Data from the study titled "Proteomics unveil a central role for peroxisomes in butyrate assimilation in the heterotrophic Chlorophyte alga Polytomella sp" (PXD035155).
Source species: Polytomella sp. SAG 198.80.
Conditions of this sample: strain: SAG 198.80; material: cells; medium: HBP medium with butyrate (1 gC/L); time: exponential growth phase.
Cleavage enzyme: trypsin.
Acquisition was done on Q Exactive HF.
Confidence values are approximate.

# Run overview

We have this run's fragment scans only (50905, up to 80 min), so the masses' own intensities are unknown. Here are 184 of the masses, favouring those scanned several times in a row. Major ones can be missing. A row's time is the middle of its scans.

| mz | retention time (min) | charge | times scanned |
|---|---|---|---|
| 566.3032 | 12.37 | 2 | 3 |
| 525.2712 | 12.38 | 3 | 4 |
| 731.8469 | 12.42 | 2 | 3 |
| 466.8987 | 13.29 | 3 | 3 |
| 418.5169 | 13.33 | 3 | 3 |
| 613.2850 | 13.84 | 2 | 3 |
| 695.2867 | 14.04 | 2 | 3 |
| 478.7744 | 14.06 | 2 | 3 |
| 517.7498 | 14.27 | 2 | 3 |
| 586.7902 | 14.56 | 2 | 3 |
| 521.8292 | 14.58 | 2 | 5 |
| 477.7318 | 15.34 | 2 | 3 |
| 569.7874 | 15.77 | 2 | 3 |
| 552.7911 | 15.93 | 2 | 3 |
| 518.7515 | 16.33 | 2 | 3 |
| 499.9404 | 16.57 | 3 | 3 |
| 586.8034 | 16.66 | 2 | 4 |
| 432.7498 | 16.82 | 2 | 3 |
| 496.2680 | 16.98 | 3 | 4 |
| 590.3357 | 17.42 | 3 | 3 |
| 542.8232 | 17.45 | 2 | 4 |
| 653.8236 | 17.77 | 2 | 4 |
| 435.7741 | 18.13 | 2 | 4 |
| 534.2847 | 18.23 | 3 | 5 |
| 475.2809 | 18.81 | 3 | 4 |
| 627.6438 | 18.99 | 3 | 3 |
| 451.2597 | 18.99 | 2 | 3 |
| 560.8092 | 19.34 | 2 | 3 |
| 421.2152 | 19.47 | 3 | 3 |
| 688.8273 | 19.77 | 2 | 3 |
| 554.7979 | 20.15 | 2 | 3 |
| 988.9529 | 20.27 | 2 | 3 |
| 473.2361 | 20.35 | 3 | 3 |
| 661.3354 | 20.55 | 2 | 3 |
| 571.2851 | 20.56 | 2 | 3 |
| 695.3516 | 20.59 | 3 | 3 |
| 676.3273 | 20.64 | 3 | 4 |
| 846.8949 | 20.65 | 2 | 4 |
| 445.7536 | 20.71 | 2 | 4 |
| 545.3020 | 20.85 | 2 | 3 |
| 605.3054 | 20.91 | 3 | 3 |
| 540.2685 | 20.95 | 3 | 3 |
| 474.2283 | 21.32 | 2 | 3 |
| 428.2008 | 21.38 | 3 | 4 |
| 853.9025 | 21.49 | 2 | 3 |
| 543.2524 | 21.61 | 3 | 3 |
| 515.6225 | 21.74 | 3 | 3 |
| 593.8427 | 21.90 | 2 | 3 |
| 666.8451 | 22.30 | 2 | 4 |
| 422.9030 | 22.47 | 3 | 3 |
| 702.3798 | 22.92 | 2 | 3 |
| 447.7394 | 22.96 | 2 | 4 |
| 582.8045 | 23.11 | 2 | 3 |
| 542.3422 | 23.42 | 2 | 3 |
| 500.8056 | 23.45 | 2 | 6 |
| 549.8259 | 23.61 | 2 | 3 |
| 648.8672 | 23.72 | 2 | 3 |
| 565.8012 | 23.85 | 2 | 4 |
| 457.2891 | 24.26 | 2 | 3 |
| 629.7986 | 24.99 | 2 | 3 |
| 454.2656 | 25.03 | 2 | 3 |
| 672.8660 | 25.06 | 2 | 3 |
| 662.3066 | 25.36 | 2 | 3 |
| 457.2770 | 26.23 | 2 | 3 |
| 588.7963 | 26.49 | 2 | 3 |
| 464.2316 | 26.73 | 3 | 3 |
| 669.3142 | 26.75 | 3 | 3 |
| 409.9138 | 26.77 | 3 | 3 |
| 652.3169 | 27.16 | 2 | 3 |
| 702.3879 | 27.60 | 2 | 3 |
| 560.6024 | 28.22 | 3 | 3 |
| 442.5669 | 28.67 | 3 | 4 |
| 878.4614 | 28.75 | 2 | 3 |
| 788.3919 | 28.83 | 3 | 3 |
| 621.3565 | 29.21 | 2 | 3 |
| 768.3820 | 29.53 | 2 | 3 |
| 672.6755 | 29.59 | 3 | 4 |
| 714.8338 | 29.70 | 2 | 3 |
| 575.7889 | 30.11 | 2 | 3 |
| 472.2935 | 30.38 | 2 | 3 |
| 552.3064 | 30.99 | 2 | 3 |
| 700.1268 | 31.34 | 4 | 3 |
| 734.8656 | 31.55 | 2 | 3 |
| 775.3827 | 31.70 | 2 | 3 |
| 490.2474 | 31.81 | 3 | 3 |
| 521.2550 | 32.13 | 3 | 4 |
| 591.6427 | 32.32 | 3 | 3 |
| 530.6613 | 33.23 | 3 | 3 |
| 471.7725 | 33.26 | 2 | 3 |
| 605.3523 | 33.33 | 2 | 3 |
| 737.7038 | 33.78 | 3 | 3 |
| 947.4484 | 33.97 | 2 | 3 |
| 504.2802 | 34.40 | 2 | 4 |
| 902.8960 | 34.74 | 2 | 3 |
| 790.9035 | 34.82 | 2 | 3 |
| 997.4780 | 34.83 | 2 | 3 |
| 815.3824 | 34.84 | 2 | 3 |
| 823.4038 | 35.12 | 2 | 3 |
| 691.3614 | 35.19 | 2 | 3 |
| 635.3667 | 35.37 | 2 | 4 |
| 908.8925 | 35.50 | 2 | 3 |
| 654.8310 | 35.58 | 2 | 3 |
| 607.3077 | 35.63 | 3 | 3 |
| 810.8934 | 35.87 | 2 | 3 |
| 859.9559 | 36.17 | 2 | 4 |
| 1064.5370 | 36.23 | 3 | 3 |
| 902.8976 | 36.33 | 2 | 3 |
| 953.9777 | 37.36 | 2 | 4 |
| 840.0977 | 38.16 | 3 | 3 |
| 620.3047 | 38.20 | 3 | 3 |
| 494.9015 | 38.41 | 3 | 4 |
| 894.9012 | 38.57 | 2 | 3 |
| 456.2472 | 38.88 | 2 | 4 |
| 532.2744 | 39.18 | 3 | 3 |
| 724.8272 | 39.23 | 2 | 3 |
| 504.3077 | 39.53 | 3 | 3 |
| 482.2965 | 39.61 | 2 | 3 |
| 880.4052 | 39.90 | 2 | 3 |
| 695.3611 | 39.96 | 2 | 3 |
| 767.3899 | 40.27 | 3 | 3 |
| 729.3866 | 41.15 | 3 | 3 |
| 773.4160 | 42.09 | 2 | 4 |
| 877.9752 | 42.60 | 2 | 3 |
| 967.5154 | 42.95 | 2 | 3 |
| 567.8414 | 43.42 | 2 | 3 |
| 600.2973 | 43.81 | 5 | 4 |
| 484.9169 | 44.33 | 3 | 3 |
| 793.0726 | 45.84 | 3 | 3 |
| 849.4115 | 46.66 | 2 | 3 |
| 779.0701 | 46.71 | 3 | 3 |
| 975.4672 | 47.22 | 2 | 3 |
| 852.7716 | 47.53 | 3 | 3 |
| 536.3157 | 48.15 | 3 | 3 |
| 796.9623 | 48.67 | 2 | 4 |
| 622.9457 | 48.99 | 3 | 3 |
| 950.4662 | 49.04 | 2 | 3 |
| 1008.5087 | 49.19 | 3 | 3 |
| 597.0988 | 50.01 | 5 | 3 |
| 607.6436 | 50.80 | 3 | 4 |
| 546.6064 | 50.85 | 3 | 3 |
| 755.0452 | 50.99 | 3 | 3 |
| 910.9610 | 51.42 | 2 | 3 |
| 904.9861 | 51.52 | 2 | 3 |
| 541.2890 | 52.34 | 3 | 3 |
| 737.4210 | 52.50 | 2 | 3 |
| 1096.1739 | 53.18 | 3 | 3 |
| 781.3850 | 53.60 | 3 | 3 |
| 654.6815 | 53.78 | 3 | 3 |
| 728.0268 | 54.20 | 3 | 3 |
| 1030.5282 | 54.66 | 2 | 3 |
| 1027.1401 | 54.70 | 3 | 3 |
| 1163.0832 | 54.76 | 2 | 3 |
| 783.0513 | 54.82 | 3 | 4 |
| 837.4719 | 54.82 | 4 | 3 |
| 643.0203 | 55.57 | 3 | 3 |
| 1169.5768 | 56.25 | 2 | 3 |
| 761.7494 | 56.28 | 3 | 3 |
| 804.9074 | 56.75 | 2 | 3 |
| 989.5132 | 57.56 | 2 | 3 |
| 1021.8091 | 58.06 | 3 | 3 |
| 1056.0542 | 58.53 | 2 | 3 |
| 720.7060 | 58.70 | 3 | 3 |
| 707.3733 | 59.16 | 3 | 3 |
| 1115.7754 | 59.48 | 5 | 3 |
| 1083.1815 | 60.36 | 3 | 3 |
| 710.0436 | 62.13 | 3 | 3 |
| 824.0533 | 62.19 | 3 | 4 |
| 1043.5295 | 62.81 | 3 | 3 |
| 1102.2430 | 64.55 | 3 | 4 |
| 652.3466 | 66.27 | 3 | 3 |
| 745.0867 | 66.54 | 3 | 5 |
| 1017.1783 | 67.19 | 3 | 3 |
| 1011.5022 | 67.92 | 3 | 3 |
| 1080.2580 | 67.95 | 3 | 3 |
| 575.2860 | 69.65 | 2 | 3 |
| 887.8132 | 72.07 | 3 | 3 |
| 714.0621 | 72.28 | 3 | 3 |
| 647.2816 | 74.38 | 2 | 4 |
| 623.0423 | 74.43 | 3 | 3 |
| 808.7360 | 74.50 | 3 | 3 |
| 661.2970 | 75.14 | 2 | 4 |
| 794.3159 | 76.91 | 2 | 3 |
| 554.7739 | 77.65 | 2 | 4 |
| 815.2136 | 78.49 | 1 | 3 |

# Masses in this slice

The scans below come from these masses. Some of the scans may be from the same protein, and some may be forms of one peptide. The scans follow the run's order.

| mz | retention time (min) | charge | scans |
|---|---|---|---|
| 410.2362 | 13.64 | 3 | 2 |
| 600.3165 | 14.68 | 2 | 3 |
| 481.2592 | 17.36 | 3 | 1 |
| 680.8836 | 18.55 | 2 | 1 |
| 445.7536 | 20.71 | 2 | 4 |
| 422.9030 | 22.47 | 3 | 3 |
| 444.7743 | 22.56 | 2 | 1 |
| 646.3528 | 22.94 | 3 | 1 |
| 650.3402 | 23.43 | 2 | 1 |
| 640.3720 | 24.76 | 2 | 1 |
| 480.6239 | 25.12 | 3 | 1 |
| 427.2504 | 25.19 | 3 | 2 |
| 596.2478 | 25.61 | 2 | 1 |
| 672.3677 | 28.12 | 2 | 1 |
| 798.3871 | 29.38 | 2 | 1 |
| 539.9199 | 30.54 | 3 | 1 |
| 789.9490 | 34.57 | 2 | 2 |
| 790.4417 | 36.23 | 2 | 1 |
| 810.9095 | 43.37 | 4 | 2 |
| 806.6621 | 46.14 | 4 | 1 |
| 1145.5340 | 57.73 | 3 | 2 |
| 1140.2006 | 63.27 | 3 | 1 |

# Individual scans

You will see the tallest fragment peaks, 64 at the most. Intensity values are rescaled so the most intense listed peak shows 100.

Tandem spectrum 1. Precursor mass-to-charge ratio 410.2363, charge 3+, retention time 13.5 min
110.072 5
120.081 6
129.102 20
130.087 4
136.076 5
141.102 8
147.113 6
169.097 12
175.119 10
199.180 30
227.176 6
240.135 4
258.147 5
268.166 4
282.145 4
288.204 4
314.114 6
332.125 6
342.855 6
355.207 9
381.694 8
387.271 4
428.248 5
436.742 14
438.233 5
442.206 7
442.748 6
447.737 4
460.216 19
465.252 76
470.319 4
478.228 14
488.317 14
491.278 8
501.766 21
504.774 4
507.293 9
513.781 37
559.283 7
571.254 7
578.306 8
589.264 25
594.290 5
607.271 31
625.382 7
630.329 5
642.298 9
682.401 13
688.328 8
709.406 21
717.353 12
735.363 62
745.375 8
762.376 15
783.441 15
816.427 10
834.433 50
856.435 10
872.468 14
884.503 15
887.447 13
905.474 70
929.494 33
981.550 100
Sequence: LIPAVKEW[+15.9949]EK
Estimated probability: 75%
Other candidates: nothing close
Peak identities: y1-H2O+ = 129.102 | y1-NH3+ = 130.087 | y1+ = 147.113 | a2+ = 199.180 | b2+ = 227.176 | y2-H2O+ = 258.147 | internal PAV = 268.166 | internal AVKE = 428.248 | y3-H2O+ = 460.216 | y3+ = 478.228 | y8++ = 501.766 | internal VKEW[+15.9949] = 559.283 | y4-H2O+ = 589.264 | y4+ = 607.271 | y5-H2O+ = 717.353 | y5+ = 735.363 | y6-H2O+ = 816.427 | y6+ = 834.433 | y7+ = 905.474

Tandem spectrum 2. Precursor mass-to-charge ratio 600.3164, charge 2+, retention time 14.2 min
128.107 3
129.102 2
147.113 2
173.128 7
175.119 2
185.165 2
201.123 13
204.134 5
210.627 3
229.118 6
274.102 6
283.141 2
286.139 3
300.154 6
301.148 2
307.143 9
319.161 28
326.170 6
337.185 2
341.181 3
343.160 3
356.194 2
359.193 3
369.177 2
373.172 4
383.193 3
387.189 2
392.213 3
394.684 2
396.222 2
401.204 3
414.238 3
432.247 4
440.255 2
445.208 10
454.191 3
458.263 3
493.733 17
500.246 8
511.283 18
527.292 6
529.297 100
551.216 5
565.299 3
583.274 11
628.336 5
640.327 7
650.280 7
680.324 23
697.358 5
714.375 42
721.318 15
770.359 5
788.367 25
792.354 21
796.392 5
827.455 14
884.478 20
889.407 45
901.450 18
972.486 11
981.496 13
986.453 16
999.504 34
Sequence: VTDGLGQPIDGK
Estimated probability: 99%
Other candidates: nothing close
Peak identities: y1-H2O+ = 129.102 | y1+ = 147.113 | a2+ = 173.128 | b2+ = 201.123 | y2+ = 204.134 | internal ID = 229.118 | internal TDG = 274.102 | internal GQP = 283.141 | internal DGL = 286.139 | y3-H2O+ = 301.148 | y3+ = 319.161 | internal PID = 326.170 | internal DGLG = 343.160 | internal GLGQ = 356.194 | b4+ = 373.172 | internal PIDG = 383.193 | internal TDGL = 387.189 | internal LGQP = 396.222 | y8++ = 414.238 | y4+ = 432.247 | y5-H2O+ = 511.283 | y5+ = 529.297 | y6-NH3+ = 640.327 | y7-NH3+ = 697.358 | y7+ = 714.375 | y8+ = 827.455 | y9+ = 884.478 | y10-H2O+ = 981.496 | y10+ = 999.504

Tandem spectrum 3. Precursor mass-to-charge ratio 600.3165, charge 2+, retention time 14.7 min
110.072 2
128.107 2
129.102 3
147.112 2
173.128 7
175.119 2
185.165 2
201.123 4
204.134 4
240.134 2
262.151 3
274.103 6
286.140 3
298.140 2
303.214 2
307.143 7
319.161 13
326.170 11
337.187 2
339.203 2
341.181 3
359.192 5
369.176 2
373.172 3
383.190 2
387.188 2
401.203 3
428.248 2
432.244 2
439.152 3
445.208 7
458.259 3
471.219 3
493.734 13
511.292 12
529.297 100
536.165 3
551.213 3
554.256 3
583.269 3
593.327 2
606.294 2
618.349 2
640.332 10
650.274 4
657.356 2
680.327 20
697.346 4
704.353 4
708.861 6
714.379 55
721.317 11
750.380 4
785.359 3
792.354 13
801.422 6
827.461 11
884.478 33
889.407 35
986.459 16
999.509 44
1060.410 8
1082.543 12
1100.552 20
The same precursor as scan 2. The peaks in common include scan 2's y2+, y3+, y4+, y5+, y7+, y8+, y9+ and y10+.
Sequence: VTDGLGQPIDGK
Estimated probability: 99%
Other candidates: nothing close
Peak identities: y1-H2O+ = 129.102 | y1+ = 147.112 | a2+ = 173.128 | b2+ = 201.123 | y2+ = 204.134 | internal TDG = 274.103 | internal DGL = 286.140 | b3-H2O+ = 298.140 | y3+ = 319.161 | internal PID = 326.170 | internal QPI = 339.203 | b4+ = 373.172 | internal PIDG = 383.190 | internal TDGL = 387.188 | y4+ = 432.244 | y5-H2O+ = 511.292 | y5+ = 529.297 | y6-NH3+ = 640.332 | y6+ = 657.356 | y7-NH3+ = 697.346 | y7+ = 714.379 | b8-H2O+ = 750.380 | y8+ = 827.461 | y9+ = 884.478 | y10+ = 999.509 | y11-H2O+ = 1082.543 | y11+ = 1100.552

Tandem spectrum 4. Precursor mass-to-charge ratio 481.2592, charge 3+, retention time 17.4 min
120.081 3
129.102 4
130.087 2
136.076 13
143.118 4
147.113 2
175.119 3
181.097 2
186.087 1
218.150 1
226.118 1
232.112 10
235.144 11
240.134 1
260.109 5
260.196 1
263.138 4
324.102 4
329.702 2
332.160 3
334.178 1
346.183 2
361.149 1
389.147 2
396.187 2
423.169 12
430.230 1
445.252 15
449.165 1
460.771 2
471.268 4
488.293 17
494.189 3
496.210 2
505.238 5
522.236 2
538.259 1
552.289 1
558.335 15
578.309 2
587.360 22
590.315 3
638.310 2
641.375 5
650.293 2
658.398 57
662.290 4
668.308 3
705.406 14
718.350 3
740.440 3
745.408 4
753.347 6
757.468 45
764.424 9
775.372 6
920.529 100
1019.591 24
Sequence: VYC[+57.0215]VYVAVGQKR
Estimated probability: 99%
Other candidates: nothing close
Peak identities: immonium Y = 136.076 | y1+ = 175.119 | internal GQ = 186.087 | a2+ = 235.144 | b2+ = 263.138 | internal YC[+57.0215] = 324.102 | y6++ = 329.702 | internal YVA = 334.178 | b3+ = 423.169 | y8++ = 460.771 | y4-NH3+ = 471.268 | y4+ = 488.293 | b4+ = 522.236 | y5+ = 587.360 | y10++ = 590.315 | y6-NH3+ = 641.375 | y6+ = 658.398 | y7-NH3+ = 740.440 | y7+ = 757.468 | y8+ = 920.529 | y9+ = 1019.591

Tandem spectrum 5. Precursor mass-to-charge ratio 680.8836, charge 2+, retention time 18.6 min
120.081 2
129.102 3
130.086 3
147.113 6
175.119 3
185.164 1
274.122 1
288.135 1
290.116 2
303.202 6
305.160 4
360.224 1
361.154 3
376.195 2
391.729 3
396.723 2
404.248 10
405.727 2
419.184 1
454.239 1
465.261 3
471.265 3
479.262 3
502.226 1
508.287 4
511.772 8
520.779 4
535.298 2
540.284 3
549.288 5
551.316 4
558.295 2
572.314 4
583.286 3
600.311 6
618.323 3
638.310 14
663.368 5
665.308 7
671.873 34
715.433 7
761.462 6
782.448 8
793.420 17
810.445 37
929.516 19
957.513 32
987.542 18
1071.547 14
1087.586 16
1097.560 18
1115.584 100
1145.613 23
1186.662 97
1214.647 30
Sequence: QSVREPLFTGVK
Estimated probability: 99%
Other candidates: nothing close
Peak identities: immonium F = 120.081 | y1-H2O+ = 129.102 | y1-NH3+ = 130.086 | y1+ = 147.113 | y3+ = 303.202 | b7-H2O++ = 396.723 | y4+ = 404.248 | b7++ = 405.727 | b4-NH3+ = 454.239 | b4+ = 471.265 | b8++ = 479.262 | b9-H2O++ = 520.779 | b10-H2O++ = 549.288 | y5+ = 551.316 | b10++ = 558.295 | a5+ = 572.314 | b5-NH3+ = 583.286 | b5+ = 600.311 | precursor-H2O++ = 671.873 | y7+ = 761.462 | a7+ = 782.448 | b7-NH3+ = 793.420 | b7+ = 810.445 | a8+ = 929.516 | b8+ = 957.513 | a10+ = 1087.586 | b10-H2O+ = 1097.560 | b10+ = 1115.584 | a11+ = 1186.662 | b11+ = 1214.647

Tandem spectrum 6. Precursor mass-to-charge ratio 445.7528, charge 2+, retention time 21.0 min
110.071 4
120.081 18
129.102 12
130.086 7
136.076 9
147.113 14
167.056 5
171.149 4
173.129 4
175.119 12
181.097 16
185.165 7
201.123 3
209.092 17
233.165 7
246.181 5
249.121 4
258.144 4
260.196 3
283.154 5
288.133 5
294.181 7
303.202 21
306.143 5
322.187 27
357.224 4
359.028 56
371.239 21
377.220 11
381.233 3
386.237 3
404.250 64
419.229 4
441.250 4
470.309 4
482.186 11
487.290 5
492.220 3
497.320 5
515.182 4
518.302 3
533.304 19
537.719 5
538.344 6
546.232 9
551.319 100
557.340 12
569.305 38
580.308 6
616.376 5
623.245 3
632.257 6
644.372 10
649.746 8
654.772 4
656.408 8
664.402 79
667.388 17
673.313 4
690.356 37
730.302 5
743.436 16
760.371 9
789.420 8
Compared with scan 5, this peptide measures about 470.26 Da lighter. The peaks in common include that scan's y1+, y3+, y4+ and y5+.
Sequence: EPLFTGVK
Estimated probability: 99%
Other candidates: nothing close
Peak identities: immonium F = 120.081 | y1-H2O+ = 129.102 | y1-NH3+ = 130.086 | y1+ = 147.113 | b2-H2O+ = 209.092 | y2+ = 246.181 | internal TGV = 258.144 | internal FTG-H2O = 288.133 | y3+ = 303.202 | internal FTG = 306.143 | y7++ = 381.233 | y4-H2O+ = 386.237 | y4+ = 404.250 | internal LFTG = 419.229 | y5-H2O+ = 533.304 | y5+ = 551.319 | y6+ = 664.402

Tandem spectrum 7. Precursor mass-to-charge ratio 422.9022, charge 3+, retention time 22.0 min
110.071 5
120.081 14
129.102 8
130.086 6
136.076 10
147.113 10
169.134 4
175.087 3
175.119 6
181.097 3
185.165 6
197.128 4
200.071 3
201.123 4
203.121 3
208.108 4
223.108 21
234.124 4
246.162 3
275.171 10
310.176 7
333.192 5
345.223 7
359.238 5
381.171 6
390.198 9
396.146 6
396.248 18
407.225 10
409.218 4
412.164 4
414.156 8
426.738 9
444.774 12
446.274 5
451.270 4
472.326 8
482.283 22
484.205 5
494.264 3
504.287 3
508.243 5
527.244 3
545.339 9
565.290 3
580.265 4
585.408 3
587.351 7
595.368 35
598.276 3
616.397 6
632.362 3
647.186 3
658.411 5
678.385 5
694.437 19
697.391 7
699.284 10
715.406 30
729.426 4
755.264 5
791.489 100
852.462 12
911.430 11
Sequence: SYQPPVIHLGR
Estimated probability: 99%
Other candidates: nothing close
Peak identities: immonium H = 110.071 | immonium Y = 136.076 | internal PV-CO = 169.134 | y1+ = 175.119 | internal PV = 197.128 | a2+ = 223.108 | y3+ = 345.223 | y7++ = 396.248 | y8++ = 444.774 | y4+ = 482.283 | y5+ = 595.368 | y6+ = 694.437 | y7+ = 791.489

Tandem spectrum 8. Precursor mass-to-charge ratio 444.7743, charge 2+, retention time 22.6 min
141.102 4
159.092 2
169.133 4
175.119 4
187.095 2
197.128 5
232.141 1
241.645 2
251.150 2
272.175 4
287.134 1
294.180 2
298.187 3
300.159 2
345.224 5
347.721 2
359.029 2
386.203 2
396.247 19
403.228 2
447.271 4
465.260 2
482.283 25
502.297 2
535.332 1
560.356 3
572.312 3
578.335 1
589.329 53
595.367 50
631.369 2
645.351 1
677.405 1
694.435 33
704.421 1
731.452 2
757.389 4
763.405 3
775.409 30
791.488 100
Relative to scan 7, this peptide measures about 378.15 Da lighter. The peaks in common include scan 7's y1+, y3+, y4+, y5+, y6+, y7+ and y7++.
Sequence: PPVIHLGR
Estimated probability: 99%
Other candidates: nothing close
Peak identities: internal PV-CO = 169.133 | y1+ = 175.119 | internal PV = 197.128 | y2+ = 232.141 | y4++ = 241.645 | internal IH = 251.150 | b3+ = 294.180 | y5++ = 298.187 | y3+ = 345.224 | y6++ = 347.721 | y7++ = 396.247 | internal PVIH = 447.271 | y4-NH3+ = 465.260 | y4+ = 482.283 | internal PVIHL = 560.356 | y5-NH3+ = 578.335 | y5+ = 595.367 | y6-NH3+ = 677.405 | y6+ = 694.435 | y7+ = 791.488

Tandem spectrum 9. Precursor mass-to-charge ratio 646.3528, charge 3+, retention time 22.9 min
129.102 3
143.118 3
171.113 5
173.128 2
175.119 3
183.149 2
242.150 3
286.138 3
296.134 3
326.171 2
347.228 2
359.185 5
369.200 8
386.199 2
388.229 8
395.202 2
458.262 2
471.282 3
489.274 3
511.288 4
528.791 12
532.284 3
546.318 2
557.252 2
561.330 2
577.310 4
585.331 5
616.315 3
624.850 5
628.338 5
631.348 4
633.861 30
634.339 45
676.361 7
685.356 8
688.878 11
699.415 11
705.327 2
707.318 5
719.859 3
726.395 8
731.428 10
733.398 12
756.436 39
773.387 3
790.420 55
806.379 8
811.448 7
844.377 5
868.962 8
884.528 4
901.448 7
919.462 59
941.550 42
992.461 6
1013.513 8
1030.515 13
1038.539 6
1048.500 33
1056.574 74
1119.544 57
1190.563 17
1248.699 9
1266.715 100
Against scan 3, the neutral mass is about 737.42 Da heavier. Shifted by that mass: scan 3's y1+ to 884.528 (y8+ here), y2+ to 941.550 (y9+ here), y3+ to 1056.574 (y10+ here), y5+ to 1266.715 (y12+ here).
Sequence: VTDGLGQPIDGKGPLTNVR
Estimated probability: 99%
Other candidates: nothing close
Peak identities: internal GL-CO = 143.118 | internal GL = 171.113 | a2+ = 173.128 | y1+ = 175.119 | internal DGL = 286.138 | internal PID = 326.171 | y3+ = 388.229 | y9++ = 471.282 | y4+ = 489.274 | internal PIDGK = 511.288 | y10++ = 528.791 | y11++ = 585.331 | y12-H2O++ = 624.850 | y12++ = 633.861 | y13-H2O++ = 688.878 | y6+ = 699.415 | y14++ = 726.395 | y7+ = 756.436 | y16++ = 811.448 | y17++ = 868.962 | y8+ = 884.528 | y9+ = 941.550 | y10+ = 1056.574 | y12-H2O+ = 1248.699 | y12+ = 1266.715

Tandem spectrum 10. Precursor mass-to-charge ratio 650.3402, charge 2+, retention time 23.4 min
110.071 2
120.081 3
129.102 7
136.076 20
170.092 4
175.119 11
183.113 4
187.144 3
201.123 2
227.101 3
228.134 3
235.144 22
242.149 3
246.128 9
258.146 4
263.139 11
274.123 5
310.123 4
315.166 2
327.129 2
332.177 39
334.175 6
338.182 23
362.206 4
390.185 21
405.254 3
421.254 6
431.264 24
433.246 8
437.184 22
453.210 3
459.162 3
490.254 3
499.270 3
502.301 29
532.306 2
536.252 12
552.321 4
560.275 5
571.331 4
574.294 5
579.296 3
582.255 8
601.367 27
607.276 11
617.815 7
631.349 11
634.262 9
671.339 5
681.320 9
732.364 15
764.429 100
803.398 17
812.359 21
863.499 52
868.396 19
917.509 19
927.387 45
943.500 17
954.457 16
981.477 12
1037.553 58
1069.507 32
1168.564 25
Sequence: VYC[+71.0371]VYVAVGQK
Estimated probability: 90%
Other candidates: nothing close
Peak identities: y1-H2O+ = 129.102 | immonium Y = 136.076 | internal AVG = 228.134 | a2+ = 235.144 | internal C[+71.0371]V-CO = 246.128 | y2-NH3+ = 258.146 | b2+ = 263.139 | internal C[+71.0371]V = 274.123 | y3-NH3+ = 315.166 | internal YVA = 334.175 | internal VYV = 362.206 | y4+ = 431.264 | internal VYVA = 433.246 | b3+ = 437.184 | y5+ = 502.301 | b4+ = 536.252 | y6+ = 601.367 | b5-H2O+ = 681.320 | y7+ = 764.429 | y8+ = 863.499 | y9+ = 1037.553

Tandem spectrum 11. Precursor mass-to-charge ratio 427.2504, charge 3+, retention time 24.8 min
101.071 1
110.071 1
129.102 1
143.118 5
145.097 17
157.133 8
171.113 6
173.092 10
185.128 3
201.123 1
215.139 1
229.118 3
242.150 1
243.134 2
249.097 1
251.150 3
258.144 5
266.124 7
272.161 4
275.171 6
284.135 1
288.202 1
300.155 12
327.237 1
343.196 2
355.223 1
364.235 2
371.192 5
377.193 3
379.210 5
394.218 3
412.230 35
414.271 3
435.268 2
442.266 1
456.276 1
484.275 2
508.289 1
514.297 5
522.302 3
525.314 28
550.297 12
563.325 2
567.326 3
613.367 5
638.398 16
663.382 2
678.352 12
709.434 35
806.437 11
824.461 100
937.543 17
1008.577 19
Sequence: TAVAIDAIIHQK
Estimated probability: 99%
Other candidates: nothing close
Peak identities: immonium Q = 101.071 | immonium H = 110.071 | y1-H2O+ = 129.102 | internal AV-CO = 143.118 | a2+ = 145.097 | internal AI-CO = 157.133 | internal AV = 171.113 | b2+ = 173.092 | internal AI = 185.128 | internal ID-CO = 201.123 | internal ID = 229.118 | internal AVA = 242.150 | internal IH = 251.150 | y2-NH3+ = 258.144 | internal HQ = 266.124 | b3+ = 272.161 | y2+ = 275.171 | internal AID = 300.155 | b4+ = 343.196 | y6++ = 355.223 | internal IIH = 364.235 | internal AIDA = 371.192 | internal IHQ = 379.210 | y3-H2O+ = 394.218 | y3+ = 412.230 | internal AIIH = 435.268 | b5+ = 456.276 | y4-NH3+ = 508.289 | y4+ = 525.314 | y5+ = 638.398 | y6+ = 709.434 | y7+ = 824.461 | y8+ = 937.543 | y9+ = 1008.577

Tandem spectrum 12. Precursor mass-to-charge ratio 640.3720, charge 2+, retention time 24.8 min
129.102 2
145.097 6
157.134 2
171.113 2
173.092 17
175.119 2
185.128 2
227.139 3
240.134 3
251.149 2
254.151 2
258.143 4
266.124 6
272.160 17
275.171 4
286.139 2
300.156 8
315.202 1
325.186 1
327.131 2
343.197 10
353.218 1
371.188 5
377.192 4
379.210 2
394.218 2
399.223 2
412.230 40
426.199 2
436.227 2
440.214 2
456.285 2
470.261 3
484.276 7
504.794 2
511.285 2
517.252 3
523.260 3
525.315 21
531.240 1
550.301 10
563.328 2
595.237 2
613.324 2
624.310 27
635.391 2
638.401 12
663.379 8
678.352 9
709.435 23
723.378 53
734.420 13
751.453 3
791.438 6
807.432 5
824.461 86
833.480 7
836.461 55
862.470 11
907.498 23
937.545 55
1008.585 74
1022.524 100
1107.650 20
The same neutral mass as scan 11, in a different charge state and at about the same time. Shared peaks include that scan's y2+, y3+, y4+, y5+, y6+, y7+, y8+ and y9+.
Sequence: TAVAIDAIIHQK
Estimated probability: 99%
Other candidates: nothing close
Peak identities: y1-H2O+ = 129.102 | a2+ = 145.097 | internal AI-CO = 157.134 | internal AV = 171.113 | b2+ = 173.092 | internal AI = 185.128 | internal IH = 251.149 | b3-H2O+ = 254.151 | y2-NH3+ = 258.143 | internal HQ = 266.124 | b3+ = 272.160 | y2+ = 275.171 | internal AID = 300.156 | a4+ = 315.202 | b4-H2O+ = 325.186 | b4+ = 343.197 | internal IHQ = 379.210 | y3-H2O+ = 394.218 | internal VAID = 399.223 | y3+ = 412.230 | b5+ = 456.285 | y9++ = 504.794 | y4+ = 525.315 | y5+ = 638.401 | y6+ = 709.435 | y7-NH3+ = 807.432 | y7+ = 824.461 | y8+ = 937.545 | y9+ = 1008.585 | y10+ = 1107.650

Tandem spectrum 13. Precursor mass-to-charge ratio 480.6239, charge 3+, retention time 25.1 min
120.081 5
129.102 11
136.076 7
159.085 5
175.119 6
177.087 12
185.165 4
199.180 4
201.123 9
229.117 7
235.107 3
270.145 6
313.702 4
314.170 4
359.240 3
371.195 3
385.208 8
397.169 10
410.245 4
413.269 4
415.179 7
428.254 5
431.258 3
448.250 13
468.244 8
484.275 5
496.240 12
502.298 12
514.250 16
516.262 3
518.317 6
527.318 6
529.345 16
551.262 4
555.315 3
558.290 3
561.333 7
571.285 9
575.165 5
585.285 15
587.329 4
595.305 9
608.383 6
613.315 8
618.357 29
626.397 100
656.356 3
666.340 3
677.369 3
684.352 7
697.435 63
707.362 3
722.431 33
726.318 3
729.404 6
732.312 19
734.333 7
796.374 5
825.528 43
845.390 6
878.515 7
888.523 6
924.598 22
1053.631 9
Sequence: SSLVEVKAPGIIAR
Estimated probability: 98%
Other candidates: nothing close
Peak identities: y1+ = 175.119 | internal SL = 201.123 | internal VE = 229.117 | b3-H2O+ = 270.145 | y6++ = 313.702 | y3+ = 359.240 | y8++ = 413.269 | b5+ = 516.262 | y10-H2O++ = 518.317 | y10++ = 527.318 | y5+ = 529.345 | y6+ = 626.397 | y7+ = 697.435 | y8+ = 825.528 | y9+ = 924.598 | y10+ = 1053.631
Probable co-eluting peptide: EAVDVVAVSA, charge 2, m/z 480.26; its peaks: y2+ = 177.087 | b4+ = 415.179 | b5+ = 514.250 | b6+ = 613.315 | b7+ = 684.352

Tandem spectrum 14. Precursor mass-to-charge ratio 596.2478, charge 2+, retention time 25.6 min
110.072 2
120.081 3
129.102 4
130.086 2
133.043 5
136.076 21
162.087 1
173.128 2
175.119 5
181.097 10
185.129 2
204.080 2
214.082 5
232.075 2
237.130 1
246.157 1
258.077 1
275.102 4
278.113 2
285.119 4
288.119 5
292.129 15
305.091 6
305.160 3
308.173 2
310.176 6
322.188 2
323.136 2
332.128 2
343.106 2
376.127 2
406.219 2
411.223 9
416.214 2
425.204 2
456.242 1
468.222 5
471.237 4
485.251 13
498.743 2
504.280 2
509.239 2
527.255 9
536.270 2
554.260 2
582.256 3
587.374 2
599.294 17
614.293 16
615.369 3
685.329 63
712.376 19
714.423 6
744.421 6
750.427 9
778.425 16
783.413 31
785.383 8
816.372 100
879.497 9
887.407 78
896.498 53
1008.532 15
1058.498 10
Sequence: SGC[+57.0215]AMAEYFR
Estimated probability: 99%
Other candidates: nothing close
Peak identities: immonium F = 120.081 | immonium C(cam) = 133.043 | immonium Y = 136.076 | y1+ = 175.119 | internal C[+57.0215]A-CO = 204.080 | internal C[+57.0215]A = 232.075 | b3+ = 305.091 | y2-NH3+ = 305.160 | y2+ = 322.188 | internal MAE = 332.128 | b4+ = 376.127 | y3-NH3+ = 468.222 | y3+ = 485.251 | y4+ = 614.293 | y5+ = 685.329 | y6+ = 816.372 | y7+ = 887.407

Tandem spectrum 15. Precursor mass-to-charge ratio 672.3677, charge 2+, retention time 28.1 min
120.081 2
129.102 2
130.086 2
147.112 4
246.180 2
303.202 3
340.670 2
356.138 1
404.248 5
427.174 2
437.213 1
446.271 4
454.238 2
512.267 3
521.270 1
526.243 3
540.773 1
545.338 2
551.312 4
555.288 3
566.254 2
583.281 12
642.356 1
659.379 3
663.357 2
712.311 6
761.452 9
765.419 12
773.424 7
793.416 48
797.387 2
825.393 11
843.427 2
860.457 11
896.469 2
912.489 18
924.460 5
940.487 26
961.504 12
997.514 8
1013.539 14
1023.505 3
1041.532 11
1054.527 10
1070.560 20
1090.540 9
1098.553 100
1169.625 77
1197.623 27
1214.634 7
Against scan 5, the neutral mass is about 17.03 Da lighter. Shared peaks include scan 5's y1+, y3+, y4+, y5+ and y7+. Shifted by that mass: scan 5's b4+ to 454.238, b5+ to 583.281, b7+ to 793.416, b8+ to 940.487, b10+ to 1098.553.
Sequence: [-17.0265]-QSVREPLFTGVK
Estimated probability: 99%
Other candidates: nothing close
Peak identities: immonium F = 120.081 | y1-H2O+ = 129.102 | y1-NH3+ = 130.086 | y1+ = 147.112 | y2+ = 246.180 | y3+ = 303.202 | b6++ = 340.670 | y4+ = 404.248 | b4-NH3+ = 437.213 | b4+ = 454.238 | b9-H2O++ = 512.267 | b9++ = 521.270 | b10-H2O++ = 540.773 | y5+ = 551.312 | a5+ = 555.288 | b5-NH3+ = 566.254 | b5+ = 583.281 | precursor-H2O++ = 663.357 | y7+ = 761.452 | a7+ = 765.419 | b7+ = 793.416 | a8+ = 912.489 | b8+ = 940.487 | a9+ = 1013.539 | b9+ = 1041.532 | a10+ = 1070.560 | b10+ = 1098.553 | a11+ = 1169.625 | b11+ = 1197.623
Probable co-eluting peptide: MSHAVEGLVETSNNVASLR, charge 3, m/z 672.00; its peaks: b3+ = 356.138 | b4+ = 427.174 | y4+ = 446.271 | b5+ = 526.243 | y5+ = 545.338 | y6+ = 659.379 | y7+ = 773.424 | b8+ = 825.393 | y8+ = 860.457 | b9+ = 924.460 | y9+ = 961.504 | y10+ = 1090.540

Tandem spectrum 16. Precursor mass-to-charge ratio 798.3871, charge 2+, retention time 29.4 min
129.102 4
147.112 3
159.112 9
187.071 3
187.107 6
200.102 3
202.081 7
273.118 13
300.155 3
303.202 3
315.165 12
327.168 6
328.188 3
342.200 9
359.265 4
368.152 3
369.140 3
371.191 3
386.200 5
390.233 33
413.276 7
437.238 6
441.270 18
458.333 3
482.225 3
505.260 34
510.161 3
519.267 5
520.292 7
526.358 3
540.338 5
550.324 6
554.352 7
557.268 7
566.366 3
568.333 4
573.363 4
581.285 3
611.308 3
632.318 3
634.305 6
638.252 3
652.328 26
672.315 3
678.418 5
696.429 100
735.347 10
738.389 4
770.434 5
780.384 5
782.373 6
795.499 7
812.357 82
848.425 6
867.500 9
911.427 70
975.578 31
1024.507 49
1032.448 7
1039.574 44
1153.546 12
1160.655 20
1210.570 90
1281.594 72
Sequence: SVQAGELVC[+57.0215]FDSGVK
Estimated probability: 99%
Other candidates: nothing close
Peak identities: y1-H2O+ = 129.102 | y1+ = 147.112 | a2+ = 159.112 | internal GE = 187.071 | b2+ = 187.107 | internal QA = 200.102 | internal GEL = 300.155 | y3+ = 303.202 | b3+ = 315.165 | internal ELV = 342.200 | internal AGEL = 371.191 | b4+ = 386.200 | y4+ = 390.233 | y5+ = 505.260 | internal C[+57.0215]FDS = 510.161 | y6+ = 652.328 | y7+ = 812.357 | y8+ = 911.427 | y9+ = 1024.507 | y10+ = 1153.546 | y11+ = 1210.570

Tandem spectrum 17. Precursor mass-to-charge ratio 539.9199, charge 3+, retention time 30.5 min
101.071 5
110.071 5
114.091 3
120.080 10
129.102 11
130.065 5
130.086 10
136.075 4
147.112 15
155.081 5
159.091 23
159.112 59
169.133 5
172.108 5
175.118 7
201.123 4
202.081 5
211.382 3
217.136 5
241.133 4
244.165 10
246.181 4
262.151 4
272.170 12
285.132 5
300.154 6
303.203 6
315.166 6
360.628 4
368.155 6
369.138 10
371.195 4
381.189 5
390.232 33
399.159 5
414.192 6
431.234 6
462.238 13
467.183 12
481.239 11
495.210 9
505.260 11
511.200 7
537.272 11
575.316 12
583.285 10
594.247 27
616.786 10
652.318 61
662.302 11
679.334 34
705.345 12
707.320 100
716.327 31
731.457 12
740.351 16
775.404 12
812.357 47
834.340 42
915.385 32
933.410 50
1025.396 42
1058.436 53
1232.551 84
Compared with scan 16, the neutral mass is about 21.98 Da heavier. Recurring here: that scan's b3+, y1+, y3+, y4+, y5+, y6+ and y7+. Moved by the same mass: scan 16's y11+ to 1232.551.
Sequence: SVQAGELVC[+57.0215]FDSGVK with a sodium ion in place of a proton (+21.982 Da); the site is not settled
Estimated probability: 90%
Other candidates: nothing close
Peak identities: immonium Q = 101.071 | immonium F = 120.080 | y1-H2O+ = 129.102 | y1-NH3+ = 130.086 | y1+ = 147.112 | a2+ = 159.112 | y2+ = 246.181 | y3+ = 303.203 | b3+ = 315.166 | y4+ = 390.232 | y5+ = 505.260 | b6+ = 594.247 | y11++ = 616.786 | y6+ = 652.318 | a7+ = 679.334 | b7+ = 707.320 | y13++ = 716.327 | y7+ = 812.357 | y11+ = 1232.551

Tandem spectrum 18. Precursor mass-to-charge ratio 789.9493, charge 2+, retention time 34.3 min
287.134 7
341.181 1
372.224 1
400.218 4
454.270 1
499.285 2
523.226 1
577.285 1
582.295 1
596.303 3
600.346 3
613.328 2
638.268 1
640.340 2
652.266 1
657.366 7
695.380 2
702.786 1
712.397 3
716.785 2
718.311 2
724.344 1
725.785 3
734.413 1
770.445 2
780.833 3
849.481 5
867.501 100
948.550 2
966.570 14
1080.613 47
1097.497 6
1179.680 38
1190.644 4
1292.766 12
Sequence: TGQIVNVPIGPGTLGR
Estimated probability: 99%
Other candidates: nothing close
Peak identities: b3+ = 287.134 | a4+ = 372.224 | b4+ = 400.218 | b5+ = 499.285 | b6-NH3+ = 596.303 | y6+ = 600.346 | b6+ = 613.328 | y7-NH3+ = 640.340 | y7+ = 657.366 | b7+ = 712.397 | y8+ = 770.445 | y9+ = 867.501 | y10+ = 966.570 | y11+ = 1080.613 | y12+ = 1179.680 | y13+ = 1292.766

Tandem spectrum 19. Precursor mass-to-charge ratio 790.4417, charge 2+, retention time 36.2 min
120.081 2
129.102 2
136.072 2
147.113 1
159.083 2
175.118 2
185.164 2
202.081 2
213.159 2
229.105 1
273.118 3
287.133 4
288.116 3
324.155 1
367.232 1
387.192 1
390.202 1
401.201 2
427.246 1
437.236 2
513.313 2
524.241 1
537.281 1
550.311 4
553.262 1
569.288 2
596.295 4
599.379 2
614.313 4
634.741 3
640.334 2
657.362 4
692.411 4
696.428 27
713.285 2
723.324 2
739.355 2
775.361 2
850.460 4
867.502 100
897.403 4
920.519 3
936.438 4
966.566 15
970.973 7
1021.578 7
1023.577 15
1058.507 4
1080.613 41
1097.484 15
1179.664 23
Against scan 18, this peptide measures about 0.98 Da heavier. Recurring here: scan 18's y7+, y9+, y10+, y11+ and y12+. Shifted by that mass: scan 18's b3+ to 288.116, b4+ to 401.201, b6+ to 614.313.
Sequence: TGQ[+0.9840]IVNVPIGPGTLGR
Estimated probability: 85%
Other candidates: nothing close
Peak identities: y1+ = 175.118 | internal IV-CO = 185.164 | internal IV = 213.159 | b3+ = 288.116 | internal VPIG = 367.232 | b4+ = 401.201 | b6-H2O+ = 596.295 | b6+ = 614.313 | y7-NH3+ = 640.334 | y7+ = 657.362 | y9-NH3+ = 850.460 | y9+ = 867.502 | y10+ = 966.566 | y11+ = 1080.613 | y12+ = 1179.664

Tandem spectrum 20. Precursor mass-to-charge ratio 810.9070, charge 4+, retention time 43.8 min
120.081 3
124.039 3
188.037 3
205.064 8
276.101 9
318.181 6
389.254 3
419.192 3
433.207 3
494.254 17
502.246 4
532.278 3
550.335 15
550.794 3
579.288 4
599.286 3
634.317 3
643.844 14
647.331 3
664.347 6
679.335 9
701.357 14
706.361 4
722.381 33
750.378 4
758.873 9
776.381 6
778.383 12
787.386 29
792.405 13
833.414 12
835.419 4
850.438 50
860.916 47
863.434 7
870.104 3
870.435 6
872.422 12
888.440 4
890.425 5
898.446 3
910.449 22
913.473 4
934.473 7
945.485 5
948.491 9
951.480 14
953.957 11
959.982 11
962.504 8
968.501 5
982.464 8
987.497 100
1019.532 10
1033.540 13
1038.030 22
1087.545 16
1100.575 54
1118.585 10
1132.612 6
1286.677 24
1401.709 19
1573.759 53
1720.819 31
Sequence: GM[+15.9949]ALNLQADHVGVVVFGN[+0.9840]DSVIHQGDLVYR
Estimated probability: 99%
Other candidates: nothing close
Peak identities: immonium F = 120.081 | b2+ = 205.064 | b3+ = 276.101 | internal VFGN[+0.9840] = 419.192 | y8++ = 494.254 | y4+ = 550.335 | y9++ = 550.794 | b6-NH3+ = 599.286 | y11++ = 643.844 | y12++ = 701.357 | y6+ = 722.381 | y13++ = 758.873 | y14-H2O++ = 778.383 | y14++ = 787.386 | y7-NH3+ = 833.414 | y7+ = 850.438 | y15++ = 860.916 | y16++ = 910.449 | y25+++ = 913.473 | y26+++ = 951.480 | y17++ = 959.982 | y8+ = 987.497 | y19++ = 1038.030 | y9+ = 1100.575 | y11+ = 1286.677 | y12+ = 1401.709 | y14+ = 1573.759 | y15+ = 1720.819

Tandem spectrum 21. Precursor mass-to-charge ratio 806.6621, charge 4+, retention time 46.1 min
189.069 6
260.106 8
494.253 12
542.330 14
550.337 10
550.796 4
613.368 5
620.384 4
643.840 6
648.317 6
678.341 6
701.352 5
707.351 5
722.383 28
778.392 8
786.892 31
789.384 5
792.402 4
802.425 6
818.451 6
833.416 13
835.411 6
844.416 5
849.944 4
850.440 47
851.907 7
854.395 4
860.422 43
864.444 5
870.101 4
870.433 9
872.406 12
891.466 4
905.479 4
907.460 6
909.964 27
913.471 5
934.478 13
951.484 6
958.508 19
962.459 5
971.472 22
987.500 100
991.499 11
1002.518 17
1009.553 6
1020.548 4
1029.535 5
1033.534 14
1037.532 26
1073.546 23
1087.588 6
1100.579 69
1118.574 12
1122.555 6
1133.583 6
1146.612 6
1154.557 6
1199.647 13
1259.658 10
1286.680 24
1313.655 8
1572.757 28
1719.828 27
Compared with scan 20, the neutral mass is about 16.98 Da lighter. Recurring here: scan 20's y7+, y8+, y8++, y9+, y9++, y11+, y11++ and y12++.
Sequence: GMALNLQADHVGVVVFGNDSVIHQGDLVYR
Estimated probability: 90%
Other candidates: nothing close
Peak identities: b2+ = 189.069 | b3+ = 260.106 | y8++ = 494.253 | y4+ = 550.337 | y9++ = 550.796 | y11++ = 643.840 | y12++ = 701.352 | y6+ = 722.383 | y14++ = 786.892 | y29++++ = 792.402 | y7-NH3+ = 833.416 | y7+ = 850.440 | y15-NH3++ = 851.907 | y15++ = 860.422 | y16++ = 909.964 | y8+ = 987.500 | y19++ = 1037.532 | y9+ = 1100.579 | y21-H2O++ = 1146.612 | y10+ = 1199.647 | y11+ = 1286.680 | y14+ = 1572.757 | y15+ = 1719.828

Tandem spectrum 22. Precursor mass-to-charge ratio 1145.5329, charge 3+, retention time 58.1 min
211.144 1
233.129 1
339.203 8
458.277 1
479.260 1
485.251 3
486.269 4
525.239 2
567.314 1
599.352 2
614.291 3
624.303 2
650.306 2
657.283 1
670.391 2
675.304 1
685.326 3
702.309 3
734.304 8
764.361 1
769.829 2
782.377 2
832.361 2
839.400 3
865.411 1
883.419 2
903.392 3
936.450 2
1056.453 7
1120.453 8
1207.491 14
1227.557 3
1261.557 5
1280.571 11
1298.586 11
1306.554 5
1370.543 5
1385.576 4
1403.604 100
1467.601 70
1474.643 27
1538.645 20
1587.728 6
Against scan 14, the neutral mass is about 2243.10 Da heavier. Recurring here: that scan's y3+, y4+ and y5+.
Sequence: YTIM[+15.9949]VSATASDAAPLQFLAPYSGC[+57.0215]AM[+15.9949]AEYFR
Estimated probability: 99%
Other candidates: nothing close
Peak identities: internal PL = 211.144 | internal PLQ = 339.203 | y3+ = 485.251 | internal PLQF = 486.269 | b4+ = 525.239 | internal PLQFL = 599.352 | y4+ = 614.291 | b5+ = 624.303 | internal PLQFLA = 670.391 | y5+ = 685.326 | y12-CH4SO++ = 702.309 | y12++ = 734.304 | b7-H2O+ = 764.361 | y13++ = 769.829 | b7+ = 782.377 | y6+ = 832.361 | y7-CH4SO+ = 839.400 | b8-H2O+ = 865.411 | b8+ = 883.419 | y7+ = 903.392 | b9-H2O+ = 936.450 | y9-CH4SO+ = 1056.453 | y9+ = 1120.453 | y10+ = 1207.491 | b12+ = 1227.557 | b13-H2O+ = 1280.571 | b13+ = 1298.586 | y11-CH4SO+ = 1306.554 | y11+ = 1370.543 | y12-CH4SO+ = 1403.604 | y12+ = 1467.601 | y13-CH4SO+ = 1474.643 | y13+ = 1538.645 | y14-CH4SO+ = 1587.728

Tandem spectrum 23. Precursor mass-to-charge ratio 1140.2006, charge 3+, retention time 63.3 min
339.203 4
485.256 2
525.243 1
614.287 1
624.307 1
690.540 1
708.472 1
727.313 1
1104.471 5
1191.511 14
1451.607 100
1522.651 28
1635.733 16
Against scan 22, the neutral mass is about 16.00 Da lighter. Recurring here: that scan's b4+, b5+, y3+ and y4+. Moved by the same mass: that scan's y9+ to 1104.471, y10+ to 1191.511, y12+ to 1451.607, y13+ to 1522.651.
Sequence: YTIM[+15.9949]VSATASDAAPLQFLAPYSGC[+57.0215]AMAEYFR
Estimated probability: 90%
Other candidates: nothing close
Peak identities: internal PLQ = 339.203 | y3+ = 485.256 | b4+ = 525.243 | y4+ = 614.287 | b5+ = 624.307 | y9+ = 1104.471 | y10+ = 1191.511 | y12+ = 1451.607 | y13+ = 1522.651 | y14+ = 1635.733

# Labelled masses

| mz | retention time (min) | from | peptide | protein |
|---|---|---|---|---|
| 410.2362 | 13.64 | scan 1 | LIPAVKEW[+15.9949]EK (uncertain) | ATP synthase subunit alpha (A0A7S0V9Y1), if the peptide is right |
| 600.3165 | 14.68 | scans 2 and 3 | VTDGLGQPIDGK | ATP synthase subunit alpha (A0A7S0V9Y1) |
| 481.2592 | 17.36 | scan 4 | VYC[+57.0215]VYVAVGQKR | ATP synthase subunit alpha (A0A7S0V9Y1) |
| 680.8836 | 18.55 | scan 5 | QSVREPLFTGVK | ATP synthase subunit alpha (A0A7S0V9Y1) |
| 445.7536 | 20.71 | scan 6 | EPLFTGVK | ATP synthase subunit alpha (A0A7S0V9Y1) |
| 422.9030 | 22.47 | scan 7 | SYQPPVIHLGR | ATP synthase subunit alpha (A0A7S0V9Y1) |
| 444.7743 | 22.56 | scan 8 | PPVIHLGR | ATP synthase subunit alpha (A0A7S0V9Y1) |
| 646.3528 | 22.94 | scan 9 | VTDGLGQPIDGKGPLTNVR | ATP synthase subunit alpha (A0A7S0V9Y1) |
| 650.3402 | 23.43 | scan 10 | VYC[+71.0371]VYVAVGQK | ATP synthase subunit alpha (A0A7S0V9Y1) |
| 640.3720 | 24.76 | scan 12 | TAVAIDAIIHQK | ATP synthase subunit alpha (A0A7S0V9Y1) |
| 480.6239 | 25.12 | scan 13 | SSLVEVKAPGIIAR | ATP synthase subunit alpha (A0A7S0V9Y1) |
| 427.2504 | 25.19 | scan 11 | TAVAIDAIIHQK | ATP synthase subunit alpha (A0A7S0V9Y1) |
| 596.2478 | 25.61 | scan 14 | SGC[+57.0215]AMAEYFR | ATP synthase subunit alpha (A0A7S0V9Y1) |
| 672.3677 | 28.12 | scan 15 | [-17.0265]-QSVREPLFTGVK | ATP synthase subunit alpha (A0A7S0V9Y1) |
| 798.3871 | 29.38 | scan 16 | SVQAGELVC[+57.0215]FDSGVK | ATP synthase subunit alpha (A0A7S0V9Y1) |
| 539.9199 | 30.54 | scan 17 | SVQAGELVC[+57.0215]FDSGVK, carrying a sodium ion in place of a proton (+21.982 Da) at an undetermined site | ATP synthase subunit alpha (A0A7S0V9Y1) |
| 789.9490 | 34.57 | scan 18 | TGQIVNVPIGPGTLGR | ATP synthase subunit alpha (A0A7S0V9Y1) |
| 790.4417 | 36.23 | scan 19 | TGQ[+0.9840]IVNVPIGPGTLGR | ATP synthase subunit alpha (A0A7S0V9Y1) |
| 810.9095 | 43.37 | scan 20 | GM[+15.9949]ALNLQADHVGVVVFGN[+0.9840]DSVIHQGDLVYR | ATP synthase subunit alpha (A0A7S0V9Y1) |
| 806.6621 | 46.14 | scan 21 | GMALNLQADHVGVVVFGNDSVIHQGDLVYR | ATP synthase subunit alpha (A0A7S0V9Y1) |
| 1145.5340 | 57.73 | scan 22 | YTIM[+15.9949]VSATASDAAPLQFLAPYSGC[+57.0215]AM[+15.9949]AEYFR | ATP synthase subunit alpha (A0A7S0V9Y1) |
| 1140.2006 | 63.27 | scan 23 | YTIM[+15.9949]VSATASDAAPLQFLAPYSGC[+57.0215]AMAEYFR | ATP synthase subunit alpha (A0A7S0V9Y1) |

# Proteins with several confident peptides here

- Scans 2, 3, 4, 5, 6, 7, 8, 9, 10, 11, 12, 13, 14, 15, 16, 17, 18, 19, 20, 21, 22 and 23: 15 peptides of ATP synthase subunit alpha (PPAR00522_LOCUS16928, A0A7S0V9Y1, Polytomella parva). These scans cover residues 76-86, 102-207, 232-243, 255-266 and 284-314 of its 562 residues. Scan 1 may belong here too.